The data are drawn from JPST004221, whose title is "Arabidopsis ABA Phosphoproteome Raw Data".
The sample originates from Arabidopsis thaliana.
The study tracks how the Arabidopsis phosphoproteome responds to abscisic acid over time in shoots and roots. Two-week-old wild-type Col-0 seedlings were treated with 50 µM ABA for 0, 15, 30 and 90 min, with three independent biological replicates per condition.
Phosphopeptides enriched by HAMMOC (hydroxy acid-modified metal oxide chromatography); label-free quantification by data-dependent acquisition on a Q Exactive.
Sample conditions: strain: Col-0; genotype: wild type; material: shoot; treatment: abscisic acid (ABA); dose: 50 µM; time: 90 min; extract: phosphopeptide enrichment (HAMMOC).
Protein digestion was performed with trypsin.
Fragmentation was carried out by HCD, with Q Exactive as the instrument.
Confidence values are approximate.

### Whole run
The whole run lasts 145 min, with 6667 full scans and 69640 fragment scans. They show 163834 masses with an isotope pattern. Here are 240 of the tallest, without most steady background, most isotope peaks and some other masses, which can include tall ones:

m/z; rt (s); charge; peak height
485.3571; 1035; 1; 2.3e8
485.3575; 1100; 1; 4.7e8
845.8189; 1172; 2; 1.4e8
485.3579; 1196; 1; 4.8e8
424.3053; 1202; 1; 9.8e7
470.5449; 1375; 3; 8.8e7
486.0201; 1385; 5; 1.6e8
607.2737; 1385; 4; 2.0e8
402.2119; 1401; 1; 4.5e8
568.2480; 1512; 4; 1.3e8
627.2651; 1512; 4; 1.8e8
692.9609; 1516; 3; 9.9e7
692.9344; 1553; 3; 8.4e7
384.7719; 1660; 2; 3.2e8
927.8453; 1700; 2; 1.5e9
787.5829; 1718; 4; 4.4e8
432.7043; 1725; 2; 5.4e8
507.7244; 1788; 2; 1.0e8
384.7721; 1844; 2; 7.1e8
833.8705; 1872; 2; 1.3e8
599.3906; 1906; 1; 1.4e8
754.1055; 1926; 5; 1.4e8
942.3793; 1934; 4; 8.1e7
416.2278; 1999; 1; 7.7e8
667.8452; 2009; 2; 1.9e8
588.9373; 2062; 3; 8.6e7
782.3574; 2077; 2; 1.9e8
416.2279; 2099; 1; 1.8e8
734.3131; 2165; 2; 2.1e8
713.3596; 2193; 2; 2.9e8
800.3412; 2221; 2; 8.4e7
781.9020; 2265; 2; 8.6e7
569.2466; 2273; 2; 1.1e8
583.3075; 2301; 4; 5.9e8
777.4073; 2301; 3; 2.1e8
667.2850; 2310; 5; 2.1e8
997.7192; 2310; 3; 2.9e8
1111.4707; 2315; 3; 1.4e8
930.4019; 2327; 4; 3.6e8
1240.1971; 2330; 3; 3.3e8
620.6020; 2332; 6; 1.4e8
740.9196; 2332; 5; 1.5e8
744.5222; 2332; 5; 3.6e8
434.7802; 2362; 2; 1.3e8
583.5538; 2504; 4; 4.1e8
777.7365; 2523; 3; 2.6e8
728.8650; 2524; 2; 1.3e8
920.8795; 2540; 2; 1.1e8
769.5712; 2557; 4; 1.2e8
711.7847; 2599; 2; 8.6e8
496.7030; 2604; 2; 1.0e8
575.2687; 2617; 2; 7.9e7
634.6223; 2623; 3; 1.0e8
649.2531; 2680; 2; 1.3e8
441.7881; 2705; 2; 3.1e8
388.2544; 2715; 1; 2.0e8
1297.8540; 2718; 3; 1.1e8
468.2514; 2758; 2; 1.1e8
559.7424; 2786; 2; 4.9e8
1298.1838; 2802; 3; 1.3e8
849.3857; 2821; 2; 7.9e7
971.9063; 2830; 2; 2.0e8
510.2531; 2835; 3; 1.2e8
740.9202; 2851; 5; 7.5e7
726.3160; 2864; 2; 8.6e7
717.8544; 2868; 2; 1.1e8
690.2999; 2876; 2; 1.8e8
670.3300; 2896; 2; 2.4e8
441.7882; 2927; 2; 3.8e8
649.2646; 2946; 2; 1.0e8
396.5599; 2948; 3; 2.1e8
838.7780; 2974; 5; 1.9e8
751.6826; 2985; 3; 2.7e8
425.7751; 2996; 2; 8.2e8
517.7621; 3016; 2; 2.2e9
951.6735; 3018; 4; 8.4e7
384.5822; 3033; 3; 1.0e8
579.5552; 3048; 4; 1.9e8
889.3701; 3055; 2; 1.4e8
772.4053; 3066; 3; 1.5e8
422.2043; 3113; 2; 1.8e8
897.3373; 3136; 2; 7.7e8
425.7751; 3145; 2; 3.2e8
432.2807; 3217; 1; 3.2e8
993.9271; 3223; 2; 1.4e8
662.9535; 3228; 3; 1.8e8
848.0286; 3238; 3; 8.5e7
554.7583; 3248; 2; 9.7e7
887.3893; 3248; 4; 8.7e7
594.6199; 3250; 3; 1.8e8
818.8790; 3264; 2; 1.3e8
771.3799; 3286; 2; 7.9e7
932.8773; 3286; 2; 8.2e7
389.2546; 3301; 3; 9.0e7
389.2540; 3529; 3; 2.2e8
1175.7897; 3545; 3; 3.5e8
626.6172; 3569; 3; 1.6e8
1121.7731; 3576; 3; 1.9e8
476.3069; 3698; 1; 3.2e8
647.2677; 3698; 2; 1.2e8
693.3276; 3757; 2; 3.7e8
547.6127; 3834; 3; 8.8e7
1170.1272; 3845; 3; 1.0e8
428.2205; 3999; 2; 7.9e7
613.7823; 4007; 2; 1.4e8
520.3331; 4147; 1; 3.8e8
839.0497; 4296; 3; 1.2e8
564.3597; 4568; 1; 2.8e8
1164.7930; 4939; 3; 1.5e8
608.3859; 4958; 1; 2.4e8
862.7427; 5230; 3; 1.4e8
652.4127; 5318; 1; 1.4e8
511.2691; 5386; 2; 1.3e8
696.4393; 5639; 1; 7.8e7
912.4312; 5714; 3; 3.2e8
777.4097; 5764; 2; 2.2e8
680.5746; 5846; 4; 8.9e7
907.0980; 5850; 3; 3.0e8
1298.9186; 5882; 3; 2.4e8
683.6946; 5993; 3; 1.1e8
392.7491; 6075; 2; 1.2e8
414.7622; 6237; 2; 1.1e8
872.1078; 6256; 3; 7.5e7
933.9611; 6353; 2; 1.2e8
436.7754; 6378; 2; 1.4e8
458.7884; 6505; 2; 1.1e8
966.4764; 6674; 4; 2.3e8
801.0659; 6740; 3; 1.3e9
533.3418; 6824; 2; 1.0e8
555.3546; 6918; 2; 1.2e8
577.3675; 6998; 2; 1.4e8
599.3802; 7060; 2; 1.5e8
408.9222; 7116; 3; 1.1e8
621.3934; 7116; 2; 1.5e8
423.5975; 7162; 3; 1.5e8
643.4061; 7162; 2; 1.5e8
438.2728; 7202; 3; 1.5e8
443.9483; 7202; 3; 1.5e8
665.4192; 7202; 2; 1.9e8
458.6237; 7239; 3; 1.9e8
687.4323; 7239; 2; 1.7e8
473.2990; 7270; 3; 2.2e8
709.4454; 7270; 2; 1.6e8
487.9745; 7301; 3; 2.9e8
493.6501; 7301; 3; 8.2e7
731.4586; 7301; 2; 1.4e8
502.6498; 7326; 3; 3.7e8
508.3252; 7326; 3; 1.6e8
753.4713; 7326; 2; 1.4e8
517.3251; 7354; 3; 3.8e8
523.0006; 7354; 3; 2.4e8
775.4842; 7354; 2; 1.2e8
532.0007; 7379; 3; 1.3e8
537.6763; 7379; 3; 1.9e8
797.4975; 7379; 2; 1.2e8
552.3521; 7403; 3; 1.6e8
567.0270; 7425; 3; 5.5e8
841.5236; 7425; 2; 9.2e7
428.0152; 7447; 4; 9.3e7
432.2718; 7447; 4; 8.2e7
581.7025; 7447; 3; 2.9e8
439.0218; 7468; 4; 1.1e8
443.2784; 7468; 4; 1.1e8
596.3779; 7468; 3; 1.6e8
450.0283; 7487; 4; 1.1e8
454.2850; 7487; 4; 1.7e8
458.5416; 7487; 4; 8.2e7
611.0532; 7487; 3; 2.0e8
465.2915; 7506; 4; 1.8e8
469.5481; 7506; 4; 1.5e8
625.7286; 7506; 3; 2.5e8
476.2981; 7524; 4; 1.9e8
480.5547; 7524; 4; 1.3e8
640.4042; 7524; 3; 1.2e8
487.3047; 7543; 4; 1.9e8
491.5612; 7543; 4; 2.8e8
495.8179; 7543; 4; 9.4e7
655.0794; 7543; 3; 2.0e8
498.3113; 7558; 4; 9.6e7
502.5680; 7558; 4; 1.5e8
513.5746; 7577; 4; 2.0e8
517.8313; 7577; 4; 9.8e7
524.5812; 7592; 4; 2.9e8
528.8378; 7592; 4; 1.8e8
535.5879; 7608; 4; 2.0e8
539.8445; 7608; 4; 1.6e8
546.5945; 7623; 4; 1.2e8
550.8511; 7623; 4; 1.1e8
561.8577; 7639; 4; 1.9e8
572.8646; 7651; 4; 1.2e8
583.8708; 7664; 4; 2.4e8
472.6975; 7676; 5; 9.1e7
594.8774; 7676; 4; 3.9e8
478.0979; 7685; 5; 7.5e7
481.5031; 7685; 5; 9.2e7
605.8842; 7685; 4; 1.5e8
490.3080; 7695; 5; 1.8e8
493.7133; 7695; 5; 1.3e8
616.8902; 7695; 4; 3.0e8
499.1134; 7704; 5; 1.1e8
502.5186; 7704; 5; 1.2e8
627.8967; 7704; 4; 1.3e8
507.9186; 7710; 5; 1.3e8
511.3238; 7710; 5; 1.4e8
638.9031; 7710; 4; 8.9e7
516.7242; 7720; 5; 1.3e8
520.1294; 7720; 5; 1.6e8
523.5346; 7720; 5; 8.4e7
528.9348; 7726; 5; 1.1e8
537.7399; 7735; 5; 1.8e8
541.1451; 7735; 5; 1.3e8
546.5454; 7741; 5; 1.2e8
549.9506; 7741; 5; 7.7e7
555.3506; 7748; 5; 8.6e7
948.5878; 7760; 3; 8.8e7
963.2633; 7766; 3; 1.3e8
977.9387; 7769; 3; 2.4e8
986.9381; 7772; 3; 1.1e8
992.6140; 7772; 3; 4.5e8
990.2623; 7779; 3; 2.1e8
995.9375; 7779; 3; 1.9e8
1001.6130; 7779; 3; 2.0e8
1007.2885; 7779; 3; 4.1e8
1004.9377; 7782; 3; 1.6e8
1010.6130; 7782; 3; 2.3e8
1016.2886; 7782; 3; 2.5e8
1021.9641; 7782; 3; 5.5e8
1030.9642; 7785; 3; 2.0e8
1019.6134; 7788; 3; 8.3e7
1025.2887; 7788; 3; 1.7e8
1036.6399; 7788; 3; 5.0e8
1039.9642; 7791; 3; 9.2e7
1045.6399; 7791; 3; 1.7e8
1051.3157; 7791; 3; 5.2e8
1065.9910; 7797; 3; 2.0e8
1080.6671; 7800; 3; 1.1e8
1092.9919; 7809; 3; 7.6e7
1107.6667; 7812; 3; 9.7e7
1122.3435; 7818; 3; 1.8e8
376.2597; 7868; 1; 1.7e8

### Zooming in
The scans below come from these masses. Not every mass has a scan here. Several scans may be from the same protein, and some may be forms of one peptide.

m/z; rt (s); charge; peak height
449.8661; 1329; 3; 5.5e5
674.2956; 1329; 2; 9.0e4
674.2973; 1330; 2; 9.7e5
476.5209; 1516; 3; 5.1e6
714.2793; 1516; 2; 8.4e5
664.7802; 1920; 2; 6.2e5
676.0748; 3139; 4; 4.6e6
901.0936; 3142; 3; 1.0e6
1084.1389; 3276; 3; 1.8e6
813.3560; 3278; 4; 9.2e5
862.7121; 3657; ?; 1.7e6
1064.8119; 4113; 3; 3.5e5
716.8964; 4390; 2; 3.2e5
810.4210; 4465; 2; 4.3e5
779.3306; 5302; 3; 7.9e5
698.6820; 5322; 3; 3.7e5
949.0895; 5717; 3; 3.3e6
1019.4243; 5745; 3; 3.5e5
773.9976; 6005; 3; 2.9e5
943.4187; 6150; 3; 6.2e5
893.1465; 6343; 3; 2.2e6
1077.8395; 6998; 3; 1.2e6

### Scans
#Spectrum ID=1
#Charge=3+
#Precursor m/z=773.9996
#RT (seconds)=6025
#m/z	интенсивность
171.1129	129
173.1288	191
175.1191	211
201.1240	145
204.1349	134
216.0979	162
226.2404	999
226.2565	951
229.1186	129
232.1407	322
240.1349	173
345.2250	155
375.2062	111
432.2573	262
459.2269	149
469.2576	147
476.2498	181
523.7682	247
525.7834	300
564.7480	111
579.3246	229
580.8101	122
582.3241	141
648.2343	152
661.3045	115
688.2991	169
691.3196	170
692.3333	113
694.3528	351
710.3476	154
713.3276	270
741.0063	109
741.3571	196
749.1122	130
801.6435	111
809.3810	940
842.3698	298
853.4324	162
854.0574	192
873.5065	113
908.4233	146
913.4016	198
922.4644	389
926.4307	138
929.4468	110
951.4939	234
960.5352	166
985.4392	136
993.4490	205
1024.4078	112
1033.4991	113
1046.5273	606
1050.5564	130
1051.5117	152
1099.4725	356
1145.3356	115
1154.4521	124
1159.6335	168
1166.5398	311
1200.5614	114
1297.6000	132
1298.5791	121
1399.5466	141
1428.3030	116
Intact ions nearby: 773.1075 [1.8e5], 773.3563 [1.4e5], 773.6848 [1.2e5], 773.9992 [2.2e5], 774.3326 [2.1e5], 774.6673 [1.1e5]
Assignments:
y7 809.3810
y8 922.4644
y6 694.3528
y2 232.1407
y10 1166.5398
y12++ 713.3276
y4 432.2573
y5 579.3246
y1 175.1191
b3-H2O 240.1349
y3 345.2250
b8-H3PO4 710.3476
y9 1051.5117
b11 1154.4521
y9-H2O 1033.4991
Shortlist:
- ASVNS(ph)PTASQMDELDDFSIGR (0.45)
- ASVNSPTAS(ph)QMDELDDFSIGR (0.25)
- ASVNSPT(ph)ASQMDELDDFSIGR (0.20)
- AS(ph)VNSPTASQMDELDDFSIGR (0.05)
Too few site-determining ions to place the modification firmly.
Source protein: Auxilin-related protein 2 (At4g12770, Q0WQ57) (or a close relative)

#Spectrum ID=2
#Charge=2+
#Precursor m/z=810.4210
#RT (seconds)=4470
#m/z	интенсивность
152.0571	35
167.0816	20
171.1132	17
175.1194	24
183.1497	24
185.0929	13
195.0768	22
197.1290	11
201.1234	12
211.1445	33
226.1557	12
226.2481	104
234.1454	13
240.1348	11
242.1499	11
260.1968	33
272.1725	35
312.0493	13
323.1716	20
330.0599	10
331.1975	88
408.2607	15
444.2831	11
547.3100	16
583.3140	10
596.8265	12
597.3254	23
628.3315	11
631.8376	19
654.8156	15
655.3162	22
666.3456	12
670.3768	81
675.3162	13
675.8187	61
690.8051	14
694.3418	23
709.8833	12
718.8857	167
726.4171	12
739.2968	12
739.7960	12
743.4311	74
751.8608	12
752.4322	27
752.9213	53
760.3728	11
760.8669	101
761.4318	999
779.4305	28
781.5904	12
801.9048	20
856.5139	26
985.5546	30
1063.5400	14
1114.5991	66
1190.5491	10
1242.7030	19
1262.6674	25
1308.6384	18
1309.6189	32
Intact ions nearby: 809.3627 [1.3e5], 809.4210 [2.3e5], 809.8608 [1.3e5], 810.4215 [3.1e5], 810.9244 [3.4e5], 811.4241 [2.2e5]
Assignments:
precursor-H3PO4++ 761.4318
y12++ 670.3768
y7 743.4311
y10 1114.5991
y2 260.1968
internal LP 211.1445
y9 985.5546
b7-H3PO4 779.4305
y8 856.5139
b12-H3PO4 1262.6674
internal LP-CO 183.1497
internal PKEEL 597.3254
precursor-NH3++ 801.9048
y11 1242.7030
b12-H3PO4++ 631.8376
y5 547.3100
b4-H3PO4 408.2607
internal PK 226.1557
b6-H3PO4 666.3456
internal PV 197.1290
Shortlist:
- LS(ph)PKEELPVSAEIK (0.99)
Source protein: Transcriptional adapter ADA2a (ADA2A, Q9SFD5)

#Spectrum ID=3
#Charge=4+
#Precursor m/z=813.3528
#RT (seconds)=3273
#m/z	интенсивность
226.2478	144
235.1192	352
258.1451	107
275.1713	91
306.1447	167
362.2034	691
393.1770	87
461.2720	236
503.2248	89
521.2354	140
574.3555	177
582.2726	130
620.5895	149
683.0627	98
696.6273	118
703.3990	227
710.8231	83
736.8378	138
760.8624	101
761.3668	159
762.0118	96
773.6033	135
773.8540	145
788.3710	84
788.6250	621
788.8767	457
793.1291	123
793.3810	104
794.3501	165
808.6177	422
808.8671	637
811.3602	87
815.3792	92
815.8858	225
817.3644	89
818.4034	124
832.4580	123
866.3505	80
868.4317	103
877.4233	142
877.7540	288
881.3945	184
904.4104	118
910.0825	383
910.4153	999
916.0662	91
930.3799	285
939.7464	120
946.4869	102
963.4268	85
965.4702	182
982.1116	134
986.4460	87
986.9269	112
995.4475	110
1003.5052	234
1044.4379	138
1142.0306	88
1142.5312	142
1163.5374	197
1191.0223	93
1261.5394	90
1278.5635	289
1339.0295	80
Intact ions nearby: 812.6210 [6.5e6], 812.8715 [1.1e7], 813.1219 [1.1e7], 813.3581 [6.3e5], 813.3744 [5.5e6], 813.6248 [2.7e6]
Assignments:
y16++ 910.4153
y3 362.2034
internal PH 235.1192
y11 1278.5635
b16++ 930.3799
y4 461.2720
y9 1003.5052
y6 703.3990
y10 1163.5374
b16-H3PO4++ 881.3945
y5 574.3555
b16+++ 620.5895
b18++ 1044.4379
y10++ 582.2726
b18+++ 696.6273
b17++ 986.9269
b18-H3PO4++ 995.4475
y2-NH3 258.1451
y8 946.4869
y2 275.1713
y11-NH3 1261.5394
b15++ 866.3505
b23++ 1339.0295
Shortlist:
- SEGQTLS(ph)PHREEGENQLDC(cam)GNEELVSQK (0.60)
- S(ph)EGQTLSPHREEGENQLDC(cam)GNEELVSQK (0.15)
- SEGQT(ph)LSPHREEGENQLDC(cam)GNEELVSQK (0.15)
Too few site-determining ions to place the modification firmly.
Source protein: Transcription factor GTE10 (GTE10, Q9FGW9)

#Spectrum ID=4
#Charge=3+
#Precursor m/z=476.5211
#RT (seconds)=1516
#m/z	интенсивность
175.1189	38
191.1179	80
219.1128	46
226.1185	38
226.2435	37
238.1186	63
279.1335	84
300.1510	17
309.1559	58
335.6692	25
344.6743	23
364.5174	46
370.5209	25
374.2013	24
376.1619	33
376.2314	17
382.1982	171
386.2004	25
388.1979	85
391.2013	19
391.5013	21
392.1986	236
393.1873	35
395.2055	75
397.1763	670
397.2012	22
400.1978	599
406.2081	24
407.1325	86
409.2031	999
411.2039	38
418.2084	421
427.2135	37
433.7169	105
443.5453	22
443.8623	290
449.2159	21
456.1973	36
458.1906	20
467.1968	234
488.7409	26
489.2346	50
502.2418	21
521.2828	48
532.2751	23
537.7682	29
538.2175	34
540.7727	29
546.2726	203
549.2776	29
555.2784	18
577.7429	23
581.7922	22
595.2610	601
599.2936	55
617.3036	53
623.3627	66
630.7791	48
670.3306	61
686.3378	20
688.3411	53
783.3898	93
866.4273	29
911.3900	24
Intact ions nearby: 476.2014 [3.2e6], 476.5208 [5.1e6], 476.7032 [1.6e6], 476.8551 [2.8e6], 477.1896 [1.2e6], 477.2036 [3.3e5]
Assignments:
y9+++ 397.1763
y9++ 595.2610
precursor-H3PO4+++ 443.8623
y6++ 392.1986
y9-H3PO4++ 546.2726
y7-H3PO4++ 433.7169
y6 783.3898
internal PQT(ph) 407.1325
y2 279.1335
b3-H3PO4 238.1186
y10++ 630.7791
y8-NH3++ 538.2175
y7-H3PO4 866.4273
y4 549.2776
y10-H3PO4++ 581.7922
y5 686.3378
Shortlist:
- S(ph)APQT(ph)PHRNPY (0.99)
Source protein: Receptor-like cytoplasmic kinase 1 (CARK1, Q9LUT0)

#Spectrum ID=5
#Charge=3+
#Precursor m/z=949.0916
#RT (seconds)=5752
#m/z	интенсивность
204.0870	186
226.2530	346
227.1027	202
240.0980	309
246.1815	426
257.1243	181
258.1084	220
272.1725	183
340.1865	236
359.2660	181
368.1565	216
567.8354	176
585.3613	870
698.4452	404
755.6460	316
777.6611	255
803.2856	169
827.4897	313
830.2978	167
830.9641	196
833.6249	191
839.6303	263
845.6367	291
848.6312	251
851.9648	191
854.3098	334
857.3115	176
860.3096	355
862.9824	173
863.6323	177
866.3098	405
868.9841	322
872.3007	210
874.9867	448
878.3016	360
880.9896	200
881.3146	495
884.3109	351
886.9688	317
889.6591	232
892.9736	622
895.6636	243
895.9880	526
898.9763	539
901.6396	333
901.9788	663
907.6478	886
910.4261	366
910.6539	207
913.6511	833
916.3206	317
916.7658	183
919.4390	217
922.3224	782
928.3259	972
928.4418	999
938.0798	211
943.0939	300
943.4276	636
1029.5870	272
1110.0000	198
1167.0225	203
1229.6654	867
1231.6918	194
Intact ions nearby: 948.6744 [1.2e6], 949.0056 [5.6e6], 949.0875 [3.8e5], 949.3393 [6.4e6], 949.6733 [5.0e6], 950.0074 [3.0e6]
Assignments:
precursor-NH3+++ 943.4276
b2-NH3 240.0980
precursor-H2O+++ 943.0939
b3-NH3 368.1565
y2 272.1725
b2 257.1243
Shortlist:
- QQQENNNDLDSFFNSVSRPSS(ph)VPR (0.15)
- QQQENNNDLDSFFNSVSRPS(ph)SVPR (0.15)
- QQQENNNDLDSFFNS(ph)VSRPSSVPR (0.10)
- QQQENNNDLDSFFNSVS(ph)RPSSVPR (0.10)
Too few site-determining ions to place the modification firmly.
Source protein: Auxilin-related protein 2 (At4g12770, Q0WQ57), if the peptide is right

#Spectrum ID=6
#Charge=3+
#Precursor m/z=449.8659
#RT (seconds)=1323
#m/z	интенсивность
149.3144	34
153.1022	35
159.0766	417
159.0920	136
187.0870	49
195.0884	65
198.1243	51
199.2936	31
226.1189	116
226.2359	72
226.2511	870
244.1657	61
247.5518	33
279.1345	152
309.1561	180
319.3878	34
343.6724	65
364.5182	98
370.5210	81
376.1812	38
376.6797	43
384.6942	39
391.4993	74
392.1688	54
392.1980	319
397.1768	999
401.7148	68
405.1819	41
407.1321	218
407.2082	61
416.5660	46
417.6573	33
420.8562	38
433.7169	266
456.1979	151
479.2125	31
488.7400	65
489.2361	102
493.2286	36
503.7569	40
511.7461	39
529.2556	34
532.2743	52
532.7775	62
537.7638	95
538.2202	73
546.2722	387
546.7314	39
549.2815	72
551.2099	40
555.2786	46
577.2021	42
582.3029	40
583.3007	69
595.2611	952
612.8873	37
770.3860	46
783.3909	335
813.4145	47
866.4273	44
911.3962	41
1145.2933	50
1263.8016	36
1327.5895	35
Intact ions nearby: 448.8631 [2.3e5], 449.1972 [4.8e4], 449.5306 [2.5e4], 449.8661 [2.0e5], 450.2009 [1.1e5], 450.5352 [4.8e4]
Compared with scan 4, this peptide measures about 79.97 Da lighter. The peaks in common include scan 4's y2, y4, y6, y6++, y9++ and y9+++.
Assignments:
y9+++ 397.1768
y9++ 595.2611
b2 159.0766
y9-H3PO4++ 546.2722
y6 783.3909
y6++ 392.1980
y7-H3PO4++ 433.7169
internal PQT(ph) 407.1321
y2 279.1345
y8-NH3++ 538.2202
y4 549.2815
y5++ 343.6724
y7-H3PO4 866.4273
y8++ 546.7314
y10+++ 420.8562
Shortlist:
- SAPQT(ph)PHRNPY (0.99)
Source protein: Receptor-like cytoplasmic kinase 1 (CARK1, Q9LUT0)

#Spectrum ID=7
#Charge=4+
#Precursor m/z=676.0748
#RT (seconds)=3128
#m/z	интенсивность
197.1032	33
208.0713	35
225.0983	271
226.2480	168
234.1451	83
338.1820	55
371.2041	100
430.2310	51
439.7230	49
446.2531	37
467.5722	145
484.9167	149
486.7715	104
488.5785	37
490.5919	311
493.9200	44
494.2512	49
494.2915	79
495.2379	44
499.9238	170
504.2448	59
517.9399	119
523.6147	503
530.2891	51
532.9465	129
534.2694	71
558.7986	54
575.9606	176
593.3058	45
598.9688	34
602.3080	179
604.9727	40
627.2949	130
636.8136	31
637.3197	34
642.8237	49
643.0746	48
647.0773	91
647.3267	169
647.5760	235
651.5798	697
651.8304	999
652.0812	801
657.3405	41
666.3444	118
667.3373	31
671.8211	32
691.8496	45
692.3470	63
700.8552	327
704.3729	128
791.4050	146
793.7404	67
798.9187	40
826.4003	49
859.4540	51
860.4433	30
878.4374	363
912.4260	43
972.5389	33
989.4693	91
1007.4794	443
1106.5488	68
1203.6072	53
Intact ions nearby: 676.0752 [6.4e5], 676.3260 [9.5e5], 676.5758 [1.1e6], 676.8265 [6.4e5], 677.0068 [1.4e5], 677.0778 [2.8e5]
Assignments:
precursor-H3PO4++++ iso1 651.8304
precursor-H3PO4++++ iso2 652.0812
precursor-H3PO4++++ 651.5798
y9 1007.4794
y8 878.4374
b14-H3PO4++ 700.8552
b2 225.0983
y11++ 602.3080
y7 791.4050
y6 704.3729
b9++ 486.7715
y3 371.2041
y9-H2O 989.4693
y2 234.1451
y4 534.2694
y10 1106.5488
y9++ 504.2448
b3 338.1820
b11++ 558.7986
y11 1203.6072
b8++ 430.2310
b10++ 530.2891
b8 859.4540
y8++ 439.7230
y23+++ 826.4003
b12-H3PO4++ 593.3058
y9-H2O++ 495.2379
b17++ 912.4260
b13-H3PO4++ 657.3405
b16-H3PO4++ 798.9187
y12-H2O++ iso1 637.3197
a2 197.1032
b9 972.5389
precursor-NH3++++ 671.8211
y12-H2O++ 636.8136
Shortlist:
- SHLRPPGNISGS(ph)QSPVESSGLYHSK (0.65)
- SHLRPPGNISGSQS(ph)PVESSGLYHSK (0.30)
Too few site-determining ions to place the modification firmly.
Source protein: Auxilin-related protein 2 (At4g12770, Q0WQ57)

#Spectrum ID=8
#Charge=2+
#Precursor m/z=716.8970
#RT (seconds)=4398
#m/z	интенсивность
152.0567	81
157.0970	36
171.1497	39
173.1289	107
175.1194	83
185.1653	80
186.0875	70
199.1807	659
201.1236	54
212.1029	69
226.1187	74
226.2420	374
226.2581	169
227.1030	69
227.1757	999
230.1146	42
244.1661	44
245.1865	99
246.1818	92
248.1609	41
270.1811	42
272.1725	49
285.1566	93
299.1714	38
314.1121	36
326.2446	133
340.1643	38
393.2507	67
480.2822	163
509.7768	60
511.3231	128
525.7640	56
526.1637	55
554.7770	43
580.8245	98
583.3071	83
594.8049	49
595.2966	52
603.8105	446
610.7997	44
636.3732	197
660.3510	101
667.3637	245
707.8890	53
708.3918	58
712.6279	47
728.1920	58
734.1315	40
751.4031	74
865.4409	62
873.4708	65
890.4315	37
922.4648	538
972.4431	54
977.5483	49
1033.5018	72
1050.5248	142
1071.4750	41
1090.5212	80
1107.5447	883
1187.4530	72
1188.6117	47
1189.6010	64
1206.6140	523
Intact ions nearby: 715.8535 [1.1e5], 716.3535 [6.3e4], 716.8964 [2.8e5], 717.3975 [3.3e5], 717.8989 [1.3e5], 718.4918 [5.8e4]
Assignments:
b2 227.1757
y11 1107.5447
a2 199.1807
y9 922.4648
y12 1206.6140
y12++ 603.8105
y6 636.3732
y4 480.2822
y10 1050.5248
b3 326.2446
b5 511.3231
y13++ 660.3510
internal VGQ 285.1566
y2 246.1818
y11-NH3 1090.5212
y7 751.4031
y10-NH3 1033.5018
internal GQ 186.0875
y3 393.2507
y8 865.4409
precursor-H2O++ iso1 708.3918
y10++ 525.7640
precursor-H2O++ 707.8890
y12-NH3++ 595.2966
y12-H2O++ 594.8049
y12-H2O 1188.6117
internal LVG 270.1811
internal VG 157.0970
Shortlist:
- ILVGQGNDGVSFVK (0.99)
Source protein: Jacalin-related lectin 22 (JAL22, O80950)

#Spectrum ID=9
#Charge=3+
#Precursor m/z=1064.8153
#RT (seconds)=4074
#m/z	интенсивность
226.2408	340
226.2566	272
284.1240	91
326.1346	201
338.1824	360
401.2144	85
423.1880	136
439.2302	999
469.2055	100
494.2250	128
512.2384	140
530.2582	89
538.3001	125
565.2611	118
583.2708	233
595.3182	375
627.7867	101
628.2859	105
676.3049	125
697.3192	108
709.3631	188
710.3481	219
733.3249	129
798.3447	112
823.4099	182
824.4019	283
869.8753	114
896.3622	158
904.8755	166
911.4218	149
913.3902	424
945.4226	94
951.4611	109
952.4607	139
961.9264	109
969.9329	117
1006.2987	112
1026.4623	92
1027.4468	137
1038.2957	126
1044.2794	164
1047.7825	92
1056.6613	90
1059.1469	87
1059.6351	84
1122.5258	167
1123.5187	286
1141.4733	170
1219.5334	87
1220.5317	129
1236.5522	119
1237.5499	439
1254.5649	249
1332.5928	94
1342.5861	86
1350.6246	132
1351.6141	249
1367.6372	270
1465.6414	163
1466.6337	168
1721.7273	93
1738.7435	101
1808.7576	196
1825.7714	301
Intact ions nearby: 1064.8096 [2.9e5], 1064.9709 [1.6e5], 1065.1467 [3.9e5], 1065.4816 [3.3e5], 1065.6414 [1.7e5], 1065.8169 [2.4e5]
Assignments:
y3 439.2302
y11 1237.5499
b9 913.3902
y5 595.3182
y2 338.1824
y17 1825.7714
b13 1367.6372
y12 1351.6141
b12 1254.5649
b6 583.2708
b3-H2O 326.1346
y17-NH3 1808.7576
y6 709.3631
y7 823.4099
b11 1141.4733
y13 iso1 1466.6337
y10 1122.5258
y17-NH3++ 904.8755
y13 1465.6414
b9-NH3 896.3622
b5 512.2384
b10 1027.4468
b4-H2O 423.1880
b13-NH3 1350.6246
y11-NH3 1220.5317
y13++ 733.3249
b5-H2O 494.2250
y12++ 676.3049
y4 538.3001
b12-H2O 1236.5522
b6-H2O 565.2611
y18++ 969.9329
y16++ 869.8753
y8 951.4611
b7 697.3192
y16 1738.7435
internal PAAND 469.2055
y25-NH3++ 1332.5928
y16-NH3 1721.7273
y19++ 1026.4623
internal DPA 284.1240
precursor-NH3+++ 1059.1469
y11-H2O 1219.5334
Shortlist:
- EVDPAANDTNNLISGSENNN(deam)GNQNNGVTYR (0.60)
- EVDPAANDTNNLISGSENNNGNQNN(deam)GVTYR (0.15)
- EVDPAANDTNNLISGSENNNGN(deam)QNNGVTYR (0.15)
Too few site-determining ions to place the modification firmly.
Source protein: Phosphatidate phosphatase PAH1 (PAH1, Q9SF47)

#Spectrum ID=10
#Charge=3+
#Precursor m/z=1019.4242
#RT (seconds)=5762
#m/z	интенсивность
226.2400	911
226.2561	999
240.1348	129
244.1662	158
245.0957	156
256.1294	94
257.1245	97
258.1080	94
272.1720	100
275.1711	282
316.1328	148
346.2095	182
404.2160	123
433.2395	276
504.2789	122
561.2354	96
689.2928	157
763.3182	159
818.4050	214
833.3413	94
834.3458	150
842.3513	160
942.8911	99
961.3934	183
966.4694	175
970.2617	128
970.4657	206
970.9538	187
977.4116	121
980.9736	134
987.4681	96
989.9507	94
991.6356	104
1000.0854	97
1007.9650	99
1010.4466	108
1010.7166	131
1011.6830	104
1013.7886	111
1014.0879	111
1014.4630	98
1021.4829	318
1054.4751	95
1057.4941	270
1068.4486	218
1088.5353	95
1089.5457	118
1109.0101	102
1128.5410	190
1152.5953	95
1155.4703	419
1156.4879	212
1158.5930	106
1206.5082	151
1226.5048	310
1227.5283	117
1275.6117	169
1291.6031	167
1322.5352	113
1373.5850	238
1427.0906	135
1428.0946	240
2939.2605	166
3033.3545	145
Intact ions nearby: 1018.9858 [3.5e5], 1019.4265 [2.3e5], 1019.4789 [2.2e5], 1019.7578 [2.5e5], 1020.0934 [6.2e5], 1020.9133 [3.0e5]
Assignments:
y11 1155.4703
y12 1226.5048
y3 275.1711
y5 433.2395
y11-H3PO4 1057.4941
y13 1373.5850
y10 1068.4486
y10-H3PO4 970.4657
y12-H3PO4 1128.5410
y18++ 961.3934
y4 346.2095
y13-H3PO4 1275.6117
b7 689.2928
b13 1206.5082
internal APM(ox) 316.1328
y6 504.2789
b10 977.4116
b6 561.2354
internal AAD 258.1080
b3 256.1294
Shortlist:
- SAPM(ox)ASQSNSSAADFNTFASSYS(ph)FASAAGK (0.65)
- SAPM(ox)ASQSNSSAADFNTFASS(ph)YSFASAAGK (0.20)
Too few site-determining ions to place the modification firmly.
Source protein: Auxilin-related protein 2 (At4g12770, Q0WQ57)

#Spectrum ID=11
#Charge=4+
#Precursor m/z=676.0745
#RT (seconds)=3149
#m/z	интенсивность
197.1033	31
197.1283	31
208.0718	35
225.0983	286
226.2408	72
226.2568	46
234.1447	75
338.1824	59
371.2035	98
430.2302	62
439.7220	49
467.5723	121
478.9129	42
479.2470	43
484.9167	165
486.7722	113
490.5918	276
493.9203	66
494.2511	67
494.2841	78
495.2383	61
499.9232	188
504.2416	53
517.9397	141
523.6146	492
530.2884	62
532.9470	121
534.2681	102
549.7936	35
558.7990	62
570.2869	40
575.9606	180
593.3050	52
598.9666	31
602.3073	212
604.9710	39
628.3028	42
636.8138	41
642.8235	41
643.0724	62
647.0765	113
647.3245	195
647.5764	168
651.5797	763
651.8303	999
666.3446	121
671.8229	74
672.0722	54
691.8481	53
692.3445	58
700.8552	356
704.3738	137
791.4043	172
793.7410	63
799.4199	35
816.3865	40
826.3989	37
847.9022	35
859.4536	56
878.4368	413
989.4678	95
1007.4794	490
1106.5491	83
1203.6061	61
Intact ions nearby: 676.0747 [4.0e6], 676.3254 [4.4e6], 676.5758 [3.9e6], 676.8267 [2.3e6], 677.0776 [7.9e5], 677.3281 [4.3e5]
Assignments:
precursor-H3PO4++++ iso1 651.8303
precursor-H3PO4++++ 651.5797
y9 1007.4794
y8 878.4368
b14-H3PO4++ 700.8552
b2 225.0983
y7 791.4043
y6 704.3738
b13++ 666.3446
b9++ 486.7722
y4 534.2681
y3 371.2035
y9-H2O 989.4678
y10 1106.5491
b4 494.2841
y2 234.1447
precursor-NH3++++ 671.8229
b8++ 430.2302
b11++ 558.7990
b10++ 530.2884
y9-H2O++ 495.2383
b3 338.1824
b8 859.4536
precursor-NH3++++ iso1 672.0722
y9++ 504.2416
b12-H2O++ 593.3050
y8++ 439.7220
y12-H3PO4++ 636.8138
y16-H3PO4++ 816.3865
y23+++ 826.3989
b11-H2O++ 549.7936
b16++ 847.9022
a2 197.1033
internal PV 197.1283
Shortlist:
- SHLRPPGNISGSQS(ph)PVESSGLYHSK (0.85)
- SHLRPPGNISGS(ph)QSPVESSGLYHSK (0.10)
Too few site-determining ions to place the modification firmly.
Source protein: Auxilin-related protein 2 (At4g12770, Q0WQ57)

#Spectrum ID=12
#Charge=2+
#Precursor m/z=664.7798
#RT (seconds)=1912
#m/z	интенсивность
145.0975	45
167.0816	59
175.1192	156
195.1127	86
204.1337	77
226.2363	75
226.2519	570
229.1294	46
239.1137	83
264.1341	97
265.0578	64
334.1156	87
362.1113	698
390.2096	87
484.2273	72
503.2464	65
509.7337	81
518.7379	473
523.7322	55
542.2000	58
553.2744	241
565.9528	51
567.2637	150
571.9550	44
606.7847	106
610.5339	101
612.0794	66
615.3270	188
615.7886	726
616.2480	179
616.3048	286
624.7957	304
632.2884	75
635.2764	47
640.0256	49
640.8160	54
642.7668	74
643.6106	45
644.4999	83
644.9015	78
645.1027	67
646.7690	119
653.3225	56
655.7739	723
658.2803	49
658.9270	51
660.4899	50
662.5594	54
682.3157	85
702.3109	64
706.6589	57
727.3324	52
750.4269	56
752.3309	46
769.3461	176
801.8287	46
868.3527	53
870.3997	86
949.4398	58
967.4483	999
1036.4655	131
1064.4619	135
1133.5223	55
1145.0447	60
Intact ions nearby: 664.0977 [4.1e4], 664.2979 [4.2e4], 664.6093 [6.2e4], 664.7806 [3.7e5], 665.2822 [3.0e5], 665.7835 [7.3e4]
Assignments:
y9 967.4483
precursor-H3PO4++ 615.7886
precursor-H2O++ 655.7739
b3 362.1113
y10-H3PO4++ 518.7379
y5 553.2744
y11++ 616.2480
y7 769.3461
y1 175.1192
y11-H3PO4++ 567.2637
y10-H3PO4 1036.4655
b3-H3PO4 264.1341
y4 390.2096
a3 334.1156
y8 870.3997
b2 195.1127
y6 682.3157
y9++ 484.2273
internal PS(ph) 265.0578
y9-H2O 949.4398
b5-H2O 542.2000
y11-H3PO4 1133.5223
y2-NH3 229.1294
Shortlist:
- PPS(ph)PTSEYGSAR (0.99)
Source protein: Phosphatidate phosphatase PAH1 (PAH1, Q9SF47)

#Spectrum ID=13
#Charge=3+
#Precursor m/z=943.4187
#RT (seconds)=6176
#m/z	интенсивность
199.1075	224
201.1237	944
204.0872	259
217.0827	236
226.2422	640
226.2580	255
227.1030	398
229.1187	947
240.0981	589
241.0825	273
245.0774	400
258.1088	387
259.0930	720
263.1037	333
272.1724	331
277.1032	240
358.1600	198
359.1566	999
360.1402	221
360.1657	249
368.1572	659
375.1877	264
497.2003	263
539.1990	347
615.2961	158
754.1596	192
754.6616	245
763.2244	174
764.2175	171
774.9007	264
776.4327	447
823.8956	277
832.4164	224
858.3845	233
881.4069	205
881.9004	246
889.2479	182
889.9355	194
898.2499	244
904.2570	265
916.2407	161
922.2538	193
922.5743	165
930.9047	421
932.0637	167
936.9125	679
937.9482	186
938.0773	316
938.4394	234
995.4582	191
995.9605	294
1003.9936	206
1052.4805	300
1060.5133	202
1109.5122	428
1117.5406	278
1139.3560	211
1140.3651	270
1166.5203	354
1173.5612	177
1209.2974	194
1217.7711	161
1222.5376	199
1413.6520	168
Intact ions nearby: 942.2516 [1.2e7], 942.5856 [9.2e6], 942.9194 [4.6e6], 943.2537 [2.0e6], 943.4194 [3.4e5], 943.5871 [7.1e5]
Assignments:
b3 368.1572
b2 240.0981
y19++ 1109.5122
y20++ 1166.5203
y2 272.1724
y18++ 1052.4805
y17++ iso1 995.9605
y20-H3PO4++ 1117.5406
y14++ 823.8956
y14-H3PO4++ 774.9007
b4 497.2003
y15-H3PO4++ 832.4164
y15++ 881.4069
y19-H3PO4++ 1060.5133
y21-NH3++ 1222.5376
y17++ 995.4582
y16++ 937.9482
Shortlist:
- (pyro)-QQQENNNDLDS(ph)FFNSVSRPSSVPR (0.20)
- (pyro)-QQQENNNDLDSFFNSVSRPSS(ph)VPR (0.20)
- (pyro)-QQQENNNDLDSFFNSVSRPS(ph)SVPR (0.15)
- (pyro)-QQQENNNDLDSFFNS(ph)VSRPSSVPR (0.15)
Too few site-determining ions to place the modification firmly.
Source protein: Auxilin-related protein 2 (At4g12770, Q0WQ57), if the peptide is right

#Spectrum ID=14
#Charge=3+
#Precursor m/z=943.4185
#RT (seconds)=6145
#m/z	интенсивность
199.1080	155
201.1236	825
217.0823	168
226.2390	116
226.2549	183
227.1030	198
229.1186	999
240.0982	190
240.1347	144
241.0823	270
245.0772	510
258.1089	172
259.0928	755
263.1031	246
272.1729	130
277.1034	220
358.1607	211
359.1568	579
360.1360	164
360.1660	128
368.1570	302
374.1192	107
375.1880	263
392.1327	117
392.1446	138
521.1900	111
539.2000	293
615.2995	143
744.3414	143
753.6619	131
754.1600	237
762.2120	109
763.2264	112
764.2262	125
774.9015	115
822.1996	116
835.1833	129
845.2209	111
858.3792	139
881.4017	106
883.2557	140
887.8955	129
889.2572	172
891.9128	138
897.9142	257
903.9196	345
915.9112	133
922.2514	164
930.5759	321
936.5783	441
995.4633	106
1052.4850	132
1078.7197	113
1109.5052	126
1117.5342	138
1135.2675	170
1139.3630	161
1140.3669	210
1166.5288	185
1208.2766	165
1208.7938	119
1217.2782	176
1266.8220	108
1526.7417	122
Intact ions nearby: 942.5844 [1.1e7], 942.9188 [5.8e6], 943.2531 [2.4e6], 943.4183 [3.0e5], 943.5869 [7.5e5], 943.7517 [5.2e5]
Assignments:
b3 368.1570
b2 240.0982
y20++ 1166.5288
y20-H3PO4++ 1117.5342
y18++ 1052.4850
y2 272.1729
y19++ 1109.5052
y14-H3PO4++ 774.9015
y15++ 881.4017
y17++ 995.4633
Shortlist:
- (pyro)-QQQENNNDLDSFFNS(ph)VSRPSSVPR (0.20)
- (pyro)-QQQENNNDLDSFFNSVSRPSS(ph)VPR (0.20)
- (pyro)-QQQENNNDLDSFFNSVS(ph)RPSSVPR (0.20)
- (pyro)-QQQENNNDLDS(ph)FFNSVSRPSSVPR (0.15)
Too few site-determining ions to place the modification firmly.
Source protein: Auxilin-related protein 2 (At4g12770, Q0WQ57), if the peptide is right

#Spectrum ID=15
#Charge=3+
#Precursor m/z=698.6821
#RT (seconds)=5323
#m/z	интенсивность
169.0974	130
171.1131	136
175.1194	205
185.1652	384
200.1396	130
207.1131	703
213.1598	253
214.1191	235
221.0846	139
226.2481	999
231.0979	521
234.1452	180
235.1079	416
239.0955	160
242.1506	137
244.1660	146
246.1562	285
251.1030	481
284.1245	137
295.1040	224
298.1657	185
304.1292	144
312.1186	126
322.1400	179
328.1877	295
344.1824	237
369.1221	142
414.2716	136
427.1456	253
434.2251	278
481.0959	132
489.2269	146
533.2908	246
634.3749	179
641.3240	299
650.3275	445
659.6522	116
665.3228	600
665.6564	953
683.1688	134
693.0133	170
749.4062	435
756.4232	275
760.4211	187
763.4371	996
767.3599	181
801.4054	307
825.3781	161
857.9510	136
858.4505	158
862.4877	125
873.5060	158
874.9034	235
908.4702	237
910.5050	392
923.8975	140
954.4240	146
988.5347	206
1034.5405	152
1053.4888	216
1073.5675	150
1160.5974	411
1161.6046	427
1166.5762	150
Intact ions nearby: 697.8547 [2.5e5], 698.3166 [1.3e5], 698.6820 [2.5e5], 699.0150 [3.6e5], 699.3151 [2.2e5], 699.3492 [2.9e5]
Assignments:
y19+++ 665.6564
y7 749.4062
a2 185.1652
b3 328.1877
b2 213.1598
y6 634.3749
precursor-NH3+++ 693.0133
y10 1034.5405
y8 862.4877
Shortlist:
- VLDVIDC(cam)TGSGDIDTSTVVK (0.90)
Source protein: Tripeptidyl-peptidase 2 (TPP2, F4JVN6)

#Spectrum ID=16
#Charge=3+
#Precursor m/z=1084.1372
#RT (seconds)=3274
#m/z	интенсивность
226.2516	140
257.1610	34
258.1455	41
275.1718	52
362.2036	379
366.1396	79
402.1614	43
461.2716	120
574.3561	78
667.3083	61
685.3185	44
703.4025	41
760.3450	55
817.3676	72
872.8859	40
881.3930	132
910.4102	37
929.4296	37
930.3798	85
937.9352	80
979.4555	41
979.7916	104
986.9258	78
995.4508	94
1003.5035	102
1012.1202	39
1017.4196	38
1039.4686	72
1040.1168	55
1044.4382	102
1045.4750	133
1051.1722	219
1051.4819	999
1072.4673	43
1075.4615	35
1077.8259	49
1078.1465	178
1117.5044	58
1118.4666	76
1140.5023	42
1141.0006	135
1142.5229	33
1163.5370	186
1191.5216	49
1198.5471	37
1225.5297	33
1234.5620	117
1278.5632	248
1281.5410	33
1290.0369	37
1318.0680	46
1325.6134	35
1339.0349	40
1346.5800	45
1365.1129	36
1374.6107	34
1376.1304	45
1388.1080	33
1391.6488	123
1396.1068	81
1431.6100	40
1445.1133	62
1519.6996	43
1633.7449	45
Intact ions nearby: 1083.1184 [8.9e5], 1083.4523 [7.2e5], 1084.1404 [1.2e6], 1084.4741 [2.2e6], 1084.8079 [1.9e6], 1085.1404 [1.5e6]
Assignments:
precursor-H3PO4+++ 1051.4819
y3 362.2036
y11 1278.5632
y10 1163.5370
precursor-H2O+++ 1078.1465
b16-H3PO4++ 881.3930
y12 1391.6488
y4 461.2716
y21++ 1234.5620
y9 1003.5035
b18++ 1044.4382
b18-H3PO4++ 995.4508
b16++ 930.3798
b25-H3PO4++ 1396.1068
b17-H3PO4++ 937.9352
y5 574.3561
b17++ 986.9258
y18++ 1039.4686
y14++ 817.3676
b25++ 1445.1133
b12-H3PO4++ 667.3083
y19++ 1117.5044
y13++ 760.3450
y2 275.1718
y22++ 1318.0680
y14 1633.7449
y24-H3PO4++ 1376.1304
b24-H3PO4++ 1346.5800
b7-H3PO4 685.3185
y13 1519.6996
b4 402.1614
y2-NH3 258.1455
y6 703.4025
b23++ 1339.0349
b12 1431.6100
y15-H2O++ 872.8859
b9 1017.4196
y16++ 910.4102
b23-H3PO4++ 1290.0369
y23-H3PO4++ 1325.6134
b19-H3PO4++ 1075.4615
y23++ 1374.6107
y2-H2O 257.1610
b22-H3PO4++ 1225.5297
Shortlist:
- SEGQTLS(ph)PHREEGENQLDC(cam)GNEELVSQK (0.99)
Source protein: Transcription factor GTE10 (GTE10, Q9FGW9)

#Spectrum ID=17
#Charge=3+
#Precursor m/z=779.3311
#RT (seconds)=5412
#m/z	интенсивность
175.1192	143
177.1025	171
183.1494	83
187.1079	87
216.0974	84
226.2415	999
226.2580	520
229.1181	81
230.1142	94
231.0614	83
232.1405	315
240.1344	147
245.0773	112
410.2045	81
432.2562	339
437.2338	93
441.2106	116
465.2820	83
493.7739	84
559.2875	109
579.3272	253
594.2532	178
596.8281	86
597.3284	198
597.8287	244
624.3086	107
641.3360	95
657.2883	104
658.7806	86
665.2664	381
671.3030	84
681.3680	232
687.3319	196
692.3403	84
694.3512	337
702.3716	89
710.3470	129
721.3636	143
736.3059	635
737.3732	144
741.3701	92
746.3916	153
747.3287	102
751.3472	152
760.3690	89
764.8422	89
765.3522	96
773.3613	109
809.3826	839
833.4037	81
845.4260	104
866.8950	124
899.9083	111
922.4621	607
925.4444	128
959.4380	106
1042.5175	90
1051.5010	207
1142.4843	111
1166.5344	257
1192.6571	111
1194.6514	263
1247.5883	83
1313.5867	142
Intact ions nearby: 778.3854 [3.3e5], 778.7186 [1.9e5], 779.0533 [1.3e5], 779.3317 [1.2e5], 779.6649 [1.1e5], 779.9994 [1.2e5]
Assignments:
y7 809.3826
y8 922.4621
y4 432.2562
y6 694.3512
y2 232.1405
y10 1166.5344
y5 579.3272
y9 1051.5010
b3-H2O 240.1344
y1 175.1192
y11 1313.5867
b8-H3PO4 710.3470
b10-H3PO4 925.4444
b5-H3PO4 441.2106
y11++ 657.2883
y13++ 764.8422
Shortlist:
- ASVNS(ph)PTASQM(ox)DELDDFSIGR (0.75)
- AS(ph)VNSPTASQM(ox)DELDDFSIGR (0.15)
- ASVNSPT(ph)ASQM(ox)DELDDFSIGR (0.05)
Too few site-determining ions to place the modification firmly.
Source protein: Auxilin-related protein 2 (At4g12770, Q0WQ57) (or a close relative)

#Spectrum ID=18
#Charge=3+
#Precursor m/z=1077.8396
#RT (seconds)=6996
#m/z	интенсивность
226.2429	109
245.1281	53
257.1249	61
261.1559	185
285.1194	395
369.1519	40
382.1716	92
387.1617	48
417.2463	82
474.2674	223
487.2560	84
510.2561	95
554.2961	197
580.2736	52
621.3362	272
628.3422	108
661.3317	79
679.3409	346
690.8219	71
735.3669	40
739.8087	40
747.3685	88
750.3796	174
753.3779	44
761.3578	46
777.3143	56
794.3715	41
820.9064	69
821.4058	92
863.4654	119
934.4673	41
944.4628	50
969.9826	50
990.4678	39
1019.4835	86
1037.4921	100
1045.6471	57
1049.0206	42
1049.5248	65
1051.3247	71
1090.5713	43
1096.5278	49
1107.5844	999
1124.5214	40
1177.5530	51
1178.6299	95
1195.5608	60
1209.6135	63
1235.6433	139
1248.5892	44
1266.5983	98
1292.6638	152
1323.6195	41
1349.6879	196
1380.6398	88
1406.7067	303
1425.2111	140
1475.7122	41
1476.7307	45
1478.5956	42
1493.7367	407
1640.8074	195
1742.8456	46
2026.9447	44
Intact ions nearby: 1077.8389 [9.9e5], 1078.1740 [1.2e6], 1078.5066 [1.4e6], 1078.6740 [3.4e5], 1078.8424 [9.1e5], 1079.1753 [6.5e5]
Assignments:
y10 1107.5844
y16 1493.7367
b4-H3PO4 285.1194
b8-H3PO4 679.3409
y15 1406.7067
y6 621.3362
y5 474.2674
y10++ 554.2961
y14 1349.6879
y17 1640.8074
y2 261.1559
y7 750.3796
y13 1292.6638
y31++ 1425.2111
y12 1235.6433
y8 863.4654
b12-H3PO4 1037.4921
b15-H3PO4 1266.5983
internal PPTVD 510.2561
y11 1178.6299
y17++ iso1 821.4058
b5-H3PO4 382.1716
b17-H3PO4 1380.6398
y16++ 747.3685
internal PFLE 487.2560
y4 417.2463
y17++ 820.9064
y23++ iso1 1049.5248
internal AAGG 257.1249
b14-H3PO4 1195.5608
b8 777.3143
internal PF 245.1281
b7-H3PO4 580.2736
y21++ 969.9826
b25-H3PO4 2026.9447
y23++ 1049.0206
b9-H3PO4 794.3715
b16-H3PO4 1323.6195
y20++ 934.4673
b13-H3PO4 1124.5214
Shortlist:
- S(ph)GSAPPTVDGSVSAAGGLFSGGGGAPFLEFGGVNK (0.50)
- SGS(ph)APPTVDGSVSAAGGLFSGGGGAPFLEFGGVNK (0.45)
Too few site-determining ions to place the modification firmly.
Source protein: Pumilio homolog 1 (APUM1, Q9ZW07)

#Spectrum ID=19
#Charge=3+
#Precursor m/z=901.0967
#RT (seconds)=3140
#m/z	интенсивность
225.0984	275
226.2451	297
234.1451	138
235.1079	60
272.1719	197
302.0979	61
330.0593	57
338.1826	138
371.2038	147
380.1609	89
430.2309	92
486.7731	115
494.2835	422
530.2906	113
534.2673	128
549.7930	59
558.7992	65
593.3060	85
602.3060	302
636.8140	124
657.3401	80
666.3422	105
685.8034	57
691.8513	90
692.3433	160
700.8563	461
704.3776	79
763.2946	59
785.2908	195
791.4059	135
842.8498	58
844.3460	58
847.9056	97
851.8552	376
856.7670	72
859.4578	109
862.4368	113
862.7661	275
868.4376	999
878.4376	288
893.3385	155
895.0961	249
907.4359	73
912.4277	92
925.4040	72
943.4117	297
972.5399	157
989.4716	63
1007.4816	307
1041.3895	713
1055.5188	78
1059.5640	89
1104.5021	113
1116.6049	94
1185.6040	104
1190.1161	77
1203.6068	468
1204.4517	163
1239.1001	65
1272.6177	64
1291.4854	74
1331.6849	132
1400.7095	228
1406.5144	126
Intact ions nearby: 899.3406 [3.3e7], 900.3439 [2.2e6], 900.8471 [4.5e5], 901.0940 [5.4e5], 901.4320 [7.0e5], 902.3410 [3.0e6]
Same neutral mass as scan 11, in a different charge state and at about the same time. Recurring here: scan 11's b16++, y2, y3, y4, y6, y7, y8 and y9.
Assignments:
precursor-H3PO4+++ 868.4376
b14-H3PO4++ 700.8563
b4 494.2835
y9 1007.4816
y8 878.4376
b2 225.0984
precursor-H2O+++ 895.0961
b14-H3PO4 1400.7095
b9 972.5399
y3 371.2038
b3 338.1826
y2 234.1451
y7 791.4059
b13 1331.6849
y4 534.2673
y12-H3PO4++ 636.8140
b9++ 486.7731
b10++ 530.2906
y21++ 1104.5021
b8 859.4578
b13++ 666.3422
b12-H2O 1185.6040
b16++ 847.9056
b8++ 430.2309
b17++ 912.4277
b10 1059.5640
b12-H2O++ 593.3060
b13-H2O++ 657.3401
y6 704.3776
y21-H3PO4++ 1055.5188
y23-H3PO4++ 1190.1161
y23++ 1239.1001
b11++ 558.7992
y12-H3PO4 1272.6177
y9-H2O 989.4716
b11-H2O++ 549.7930
y12++ 685.8034
Shortlist:
- SHLRPPGNISGSQS(ph)PVESSGLYHSK (0.90)
- SHLRPPGNISGS(ph)QSPVESSGLYHSK (0.05)
Too few site-determining ions to place the modification firmly.
Source protein: Auxilin-related protein 2 (At4g12770, Q0WQ57)

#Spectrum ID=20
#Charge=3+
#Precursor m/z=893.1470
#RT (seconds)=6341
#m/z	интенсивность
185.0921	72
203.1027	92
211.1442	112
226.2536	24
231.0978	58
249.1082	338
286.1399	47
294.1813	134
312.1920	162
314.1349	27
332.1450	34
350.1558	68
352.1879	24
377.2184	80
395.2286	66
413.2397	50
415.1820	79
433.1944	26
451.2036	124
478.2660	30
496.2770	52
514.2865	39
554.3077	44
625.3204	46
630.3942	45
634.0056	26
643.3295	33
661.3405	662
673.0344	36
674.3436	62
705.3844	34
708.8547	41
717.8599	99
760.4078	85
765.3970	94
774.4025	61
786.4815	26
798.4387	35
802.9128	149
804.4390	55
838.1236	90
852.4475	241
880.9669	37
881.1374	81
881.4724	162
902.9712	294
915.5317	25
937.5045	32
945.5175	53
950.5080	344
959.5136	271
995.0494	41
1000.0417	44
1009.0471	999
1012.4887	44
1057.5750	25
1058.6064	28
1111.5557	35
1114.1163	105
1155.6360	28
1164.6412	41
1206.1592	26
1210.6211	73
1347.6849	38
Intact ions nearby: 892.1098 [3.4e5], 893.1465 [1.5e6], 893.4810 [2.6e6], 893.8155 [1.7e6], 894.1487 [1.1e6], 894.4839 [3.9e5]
Assignments:
b20++ 1009.0471
y6 661.3405
b19-H2O++ 950.5080
y2 249.1082
b18++ 902.9712
b19++ 959.5136
b17++ 852.4475
internal PIT 312.1920
b16++ 802.9128
internal PIT-H2O 294.1813
y4 451.2036
internal PI 211.1442
b22++ 1114.1163
b14++ 717.8599
b15-H2O++ 765.3970
internal TT 203.1027
y7 760.4078
b12 1210.6211
internal TT-H2O 185.0921
y3 350.1558
b13++ 674.3436
b15++ 774.4025
y2-H2O 231.0978
internal PITT 413.2397
b10 1012.4887
b20-H2O++ 1000.0417
b5 554.3077
b23++ 1164.6412
b14-H2O++ 708.8547
internal PITTT 514.2865
b13 1347.6849
b11 1111.5557
y3-H2O 332.1450
y6-H2O 643.3295
b23-H2O++ 1155.6360
y4-H2O 433.1944
b24-H2O++ 1206.1592
b21++ 1057.5750
Shortlist:
- IVGFHGQASDVVHSIGVTIVPITTTE (0.99)
Source protein: Jacalin-related lectin 22 (JAL22, O80950)

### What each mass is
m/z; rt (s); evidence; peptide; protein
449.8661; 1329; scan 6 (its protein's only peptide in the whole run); SAPQT(ph)PHRNPY; CARK1 (rests on one peptide)
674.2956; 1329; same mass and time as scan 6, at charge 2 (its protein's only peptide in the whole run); SAPQT(ph)PHRNPY; CARK1 (rests on one peptide)
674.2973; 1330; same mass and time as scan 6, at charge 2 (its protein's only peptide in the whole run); SAPQT(ph)PHRNPY; CARK1 (rests on one peptide)
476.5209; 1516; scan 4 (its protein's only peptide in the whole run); S(ph)APQT(ph)PHRNPY; CARK1 (rests on one peptide)
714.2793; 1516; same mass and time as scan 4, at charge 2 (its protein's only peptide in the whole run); S(ph)APQT(ph)PHRNPY; CARK1 (rests on one peptide)
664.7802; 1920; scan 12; PPS(ph)PTSEYGSAR; PAH1
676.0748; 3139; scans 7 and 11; SHLRPPGNISGSQS(ph)PVESSGLYHSK (site uncertain); At4g12770
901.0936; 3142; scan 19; SHLRPPGNISGSQS(ph)PVESSGLYHSK (site uncertain); At4g12770
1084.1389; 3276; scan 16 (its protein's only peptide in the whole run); SEGQTLS(ph)PHREEGENQLDC(cam)GNEELVSQK; GTE10 (rests on one peptide)
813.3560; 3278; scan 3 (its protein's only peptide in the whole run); SEGQTLS(ph)PHREEGENQLDC(cam)GNEELVSQK (site uncertain); GTE10 (rests on one peptide)
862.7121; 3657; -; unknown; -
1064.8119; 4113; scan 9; EVDPAANDTNNLISGSENNN(deam)GNQNNGVTYR (site uncertain); PAH1
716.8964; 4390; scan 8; ILVGQGNDGVSFVK; JAL22
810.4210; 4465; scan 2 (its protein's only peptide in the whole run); LS(ph)PKEELPVSAEIK; ADA2A (rests on one peptide)
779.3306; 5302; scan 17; ASVNS(ph)PTASQM(ox)DELDDFSIGR (site uncertain); At4g12770 (or a close relative)
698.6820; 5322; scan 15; VLDVIDC(cam)TGSGDIDTSTVVK; TPP2
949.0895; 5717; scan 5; QQQENNNDLDSFFNSVSRPSS(ph)VPR (only a guess); At4g12770, if the peptide is right
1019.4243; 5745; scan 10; SAPM(ox)ASQSNSSAADFNTFASSYS(ph)FASAAGK (site uncertain); At4g12770
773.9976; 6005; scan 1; ASVNS(ph)PTASQMDELDDFSIGR (site uncertain); At4g12770 (or a close relative)
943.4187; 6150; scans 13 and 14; (pyro)-QQQENNNDLDSFFNS(ph)VSRPSSVPR (only a guess); At4g12770, if the peptide is right
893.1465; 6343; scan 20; IVGFHGQASDVVHSIGVTIVPITTTE; JAL22
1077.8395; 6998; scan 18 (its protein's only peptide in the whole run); S(ph)GSAPPTVDGSVSAAGGLFSGGGGAPFLEFGGVNK (site uncertain); APUM1 (rests on one peptide)

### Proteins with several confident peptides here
- Scans 1, 7, 10, 11, 17 and 19: 3 peptides of Auxilin-related protein 2 (At4g12770, Q0WQ57). These scans cover residues 20-49, 298-322 and 408-428 of its 891 residues. 1 of the peptides could also come from a close relative. Scans 5, 13 and 14 may belong here too.
- Scans 8 and 20: 2 peptides of Jacalin-related lectin 22 (JAL22, O80950). These scans cover residues 336-349 and 433-458 of its 458 residues.
- Scans 9 and 12: 2 peptides of Phosphatidate phosphatase PAH1 (PAH1, Q9SF47). These scans cover residues 90-119 and 160-171 of its 904 residues.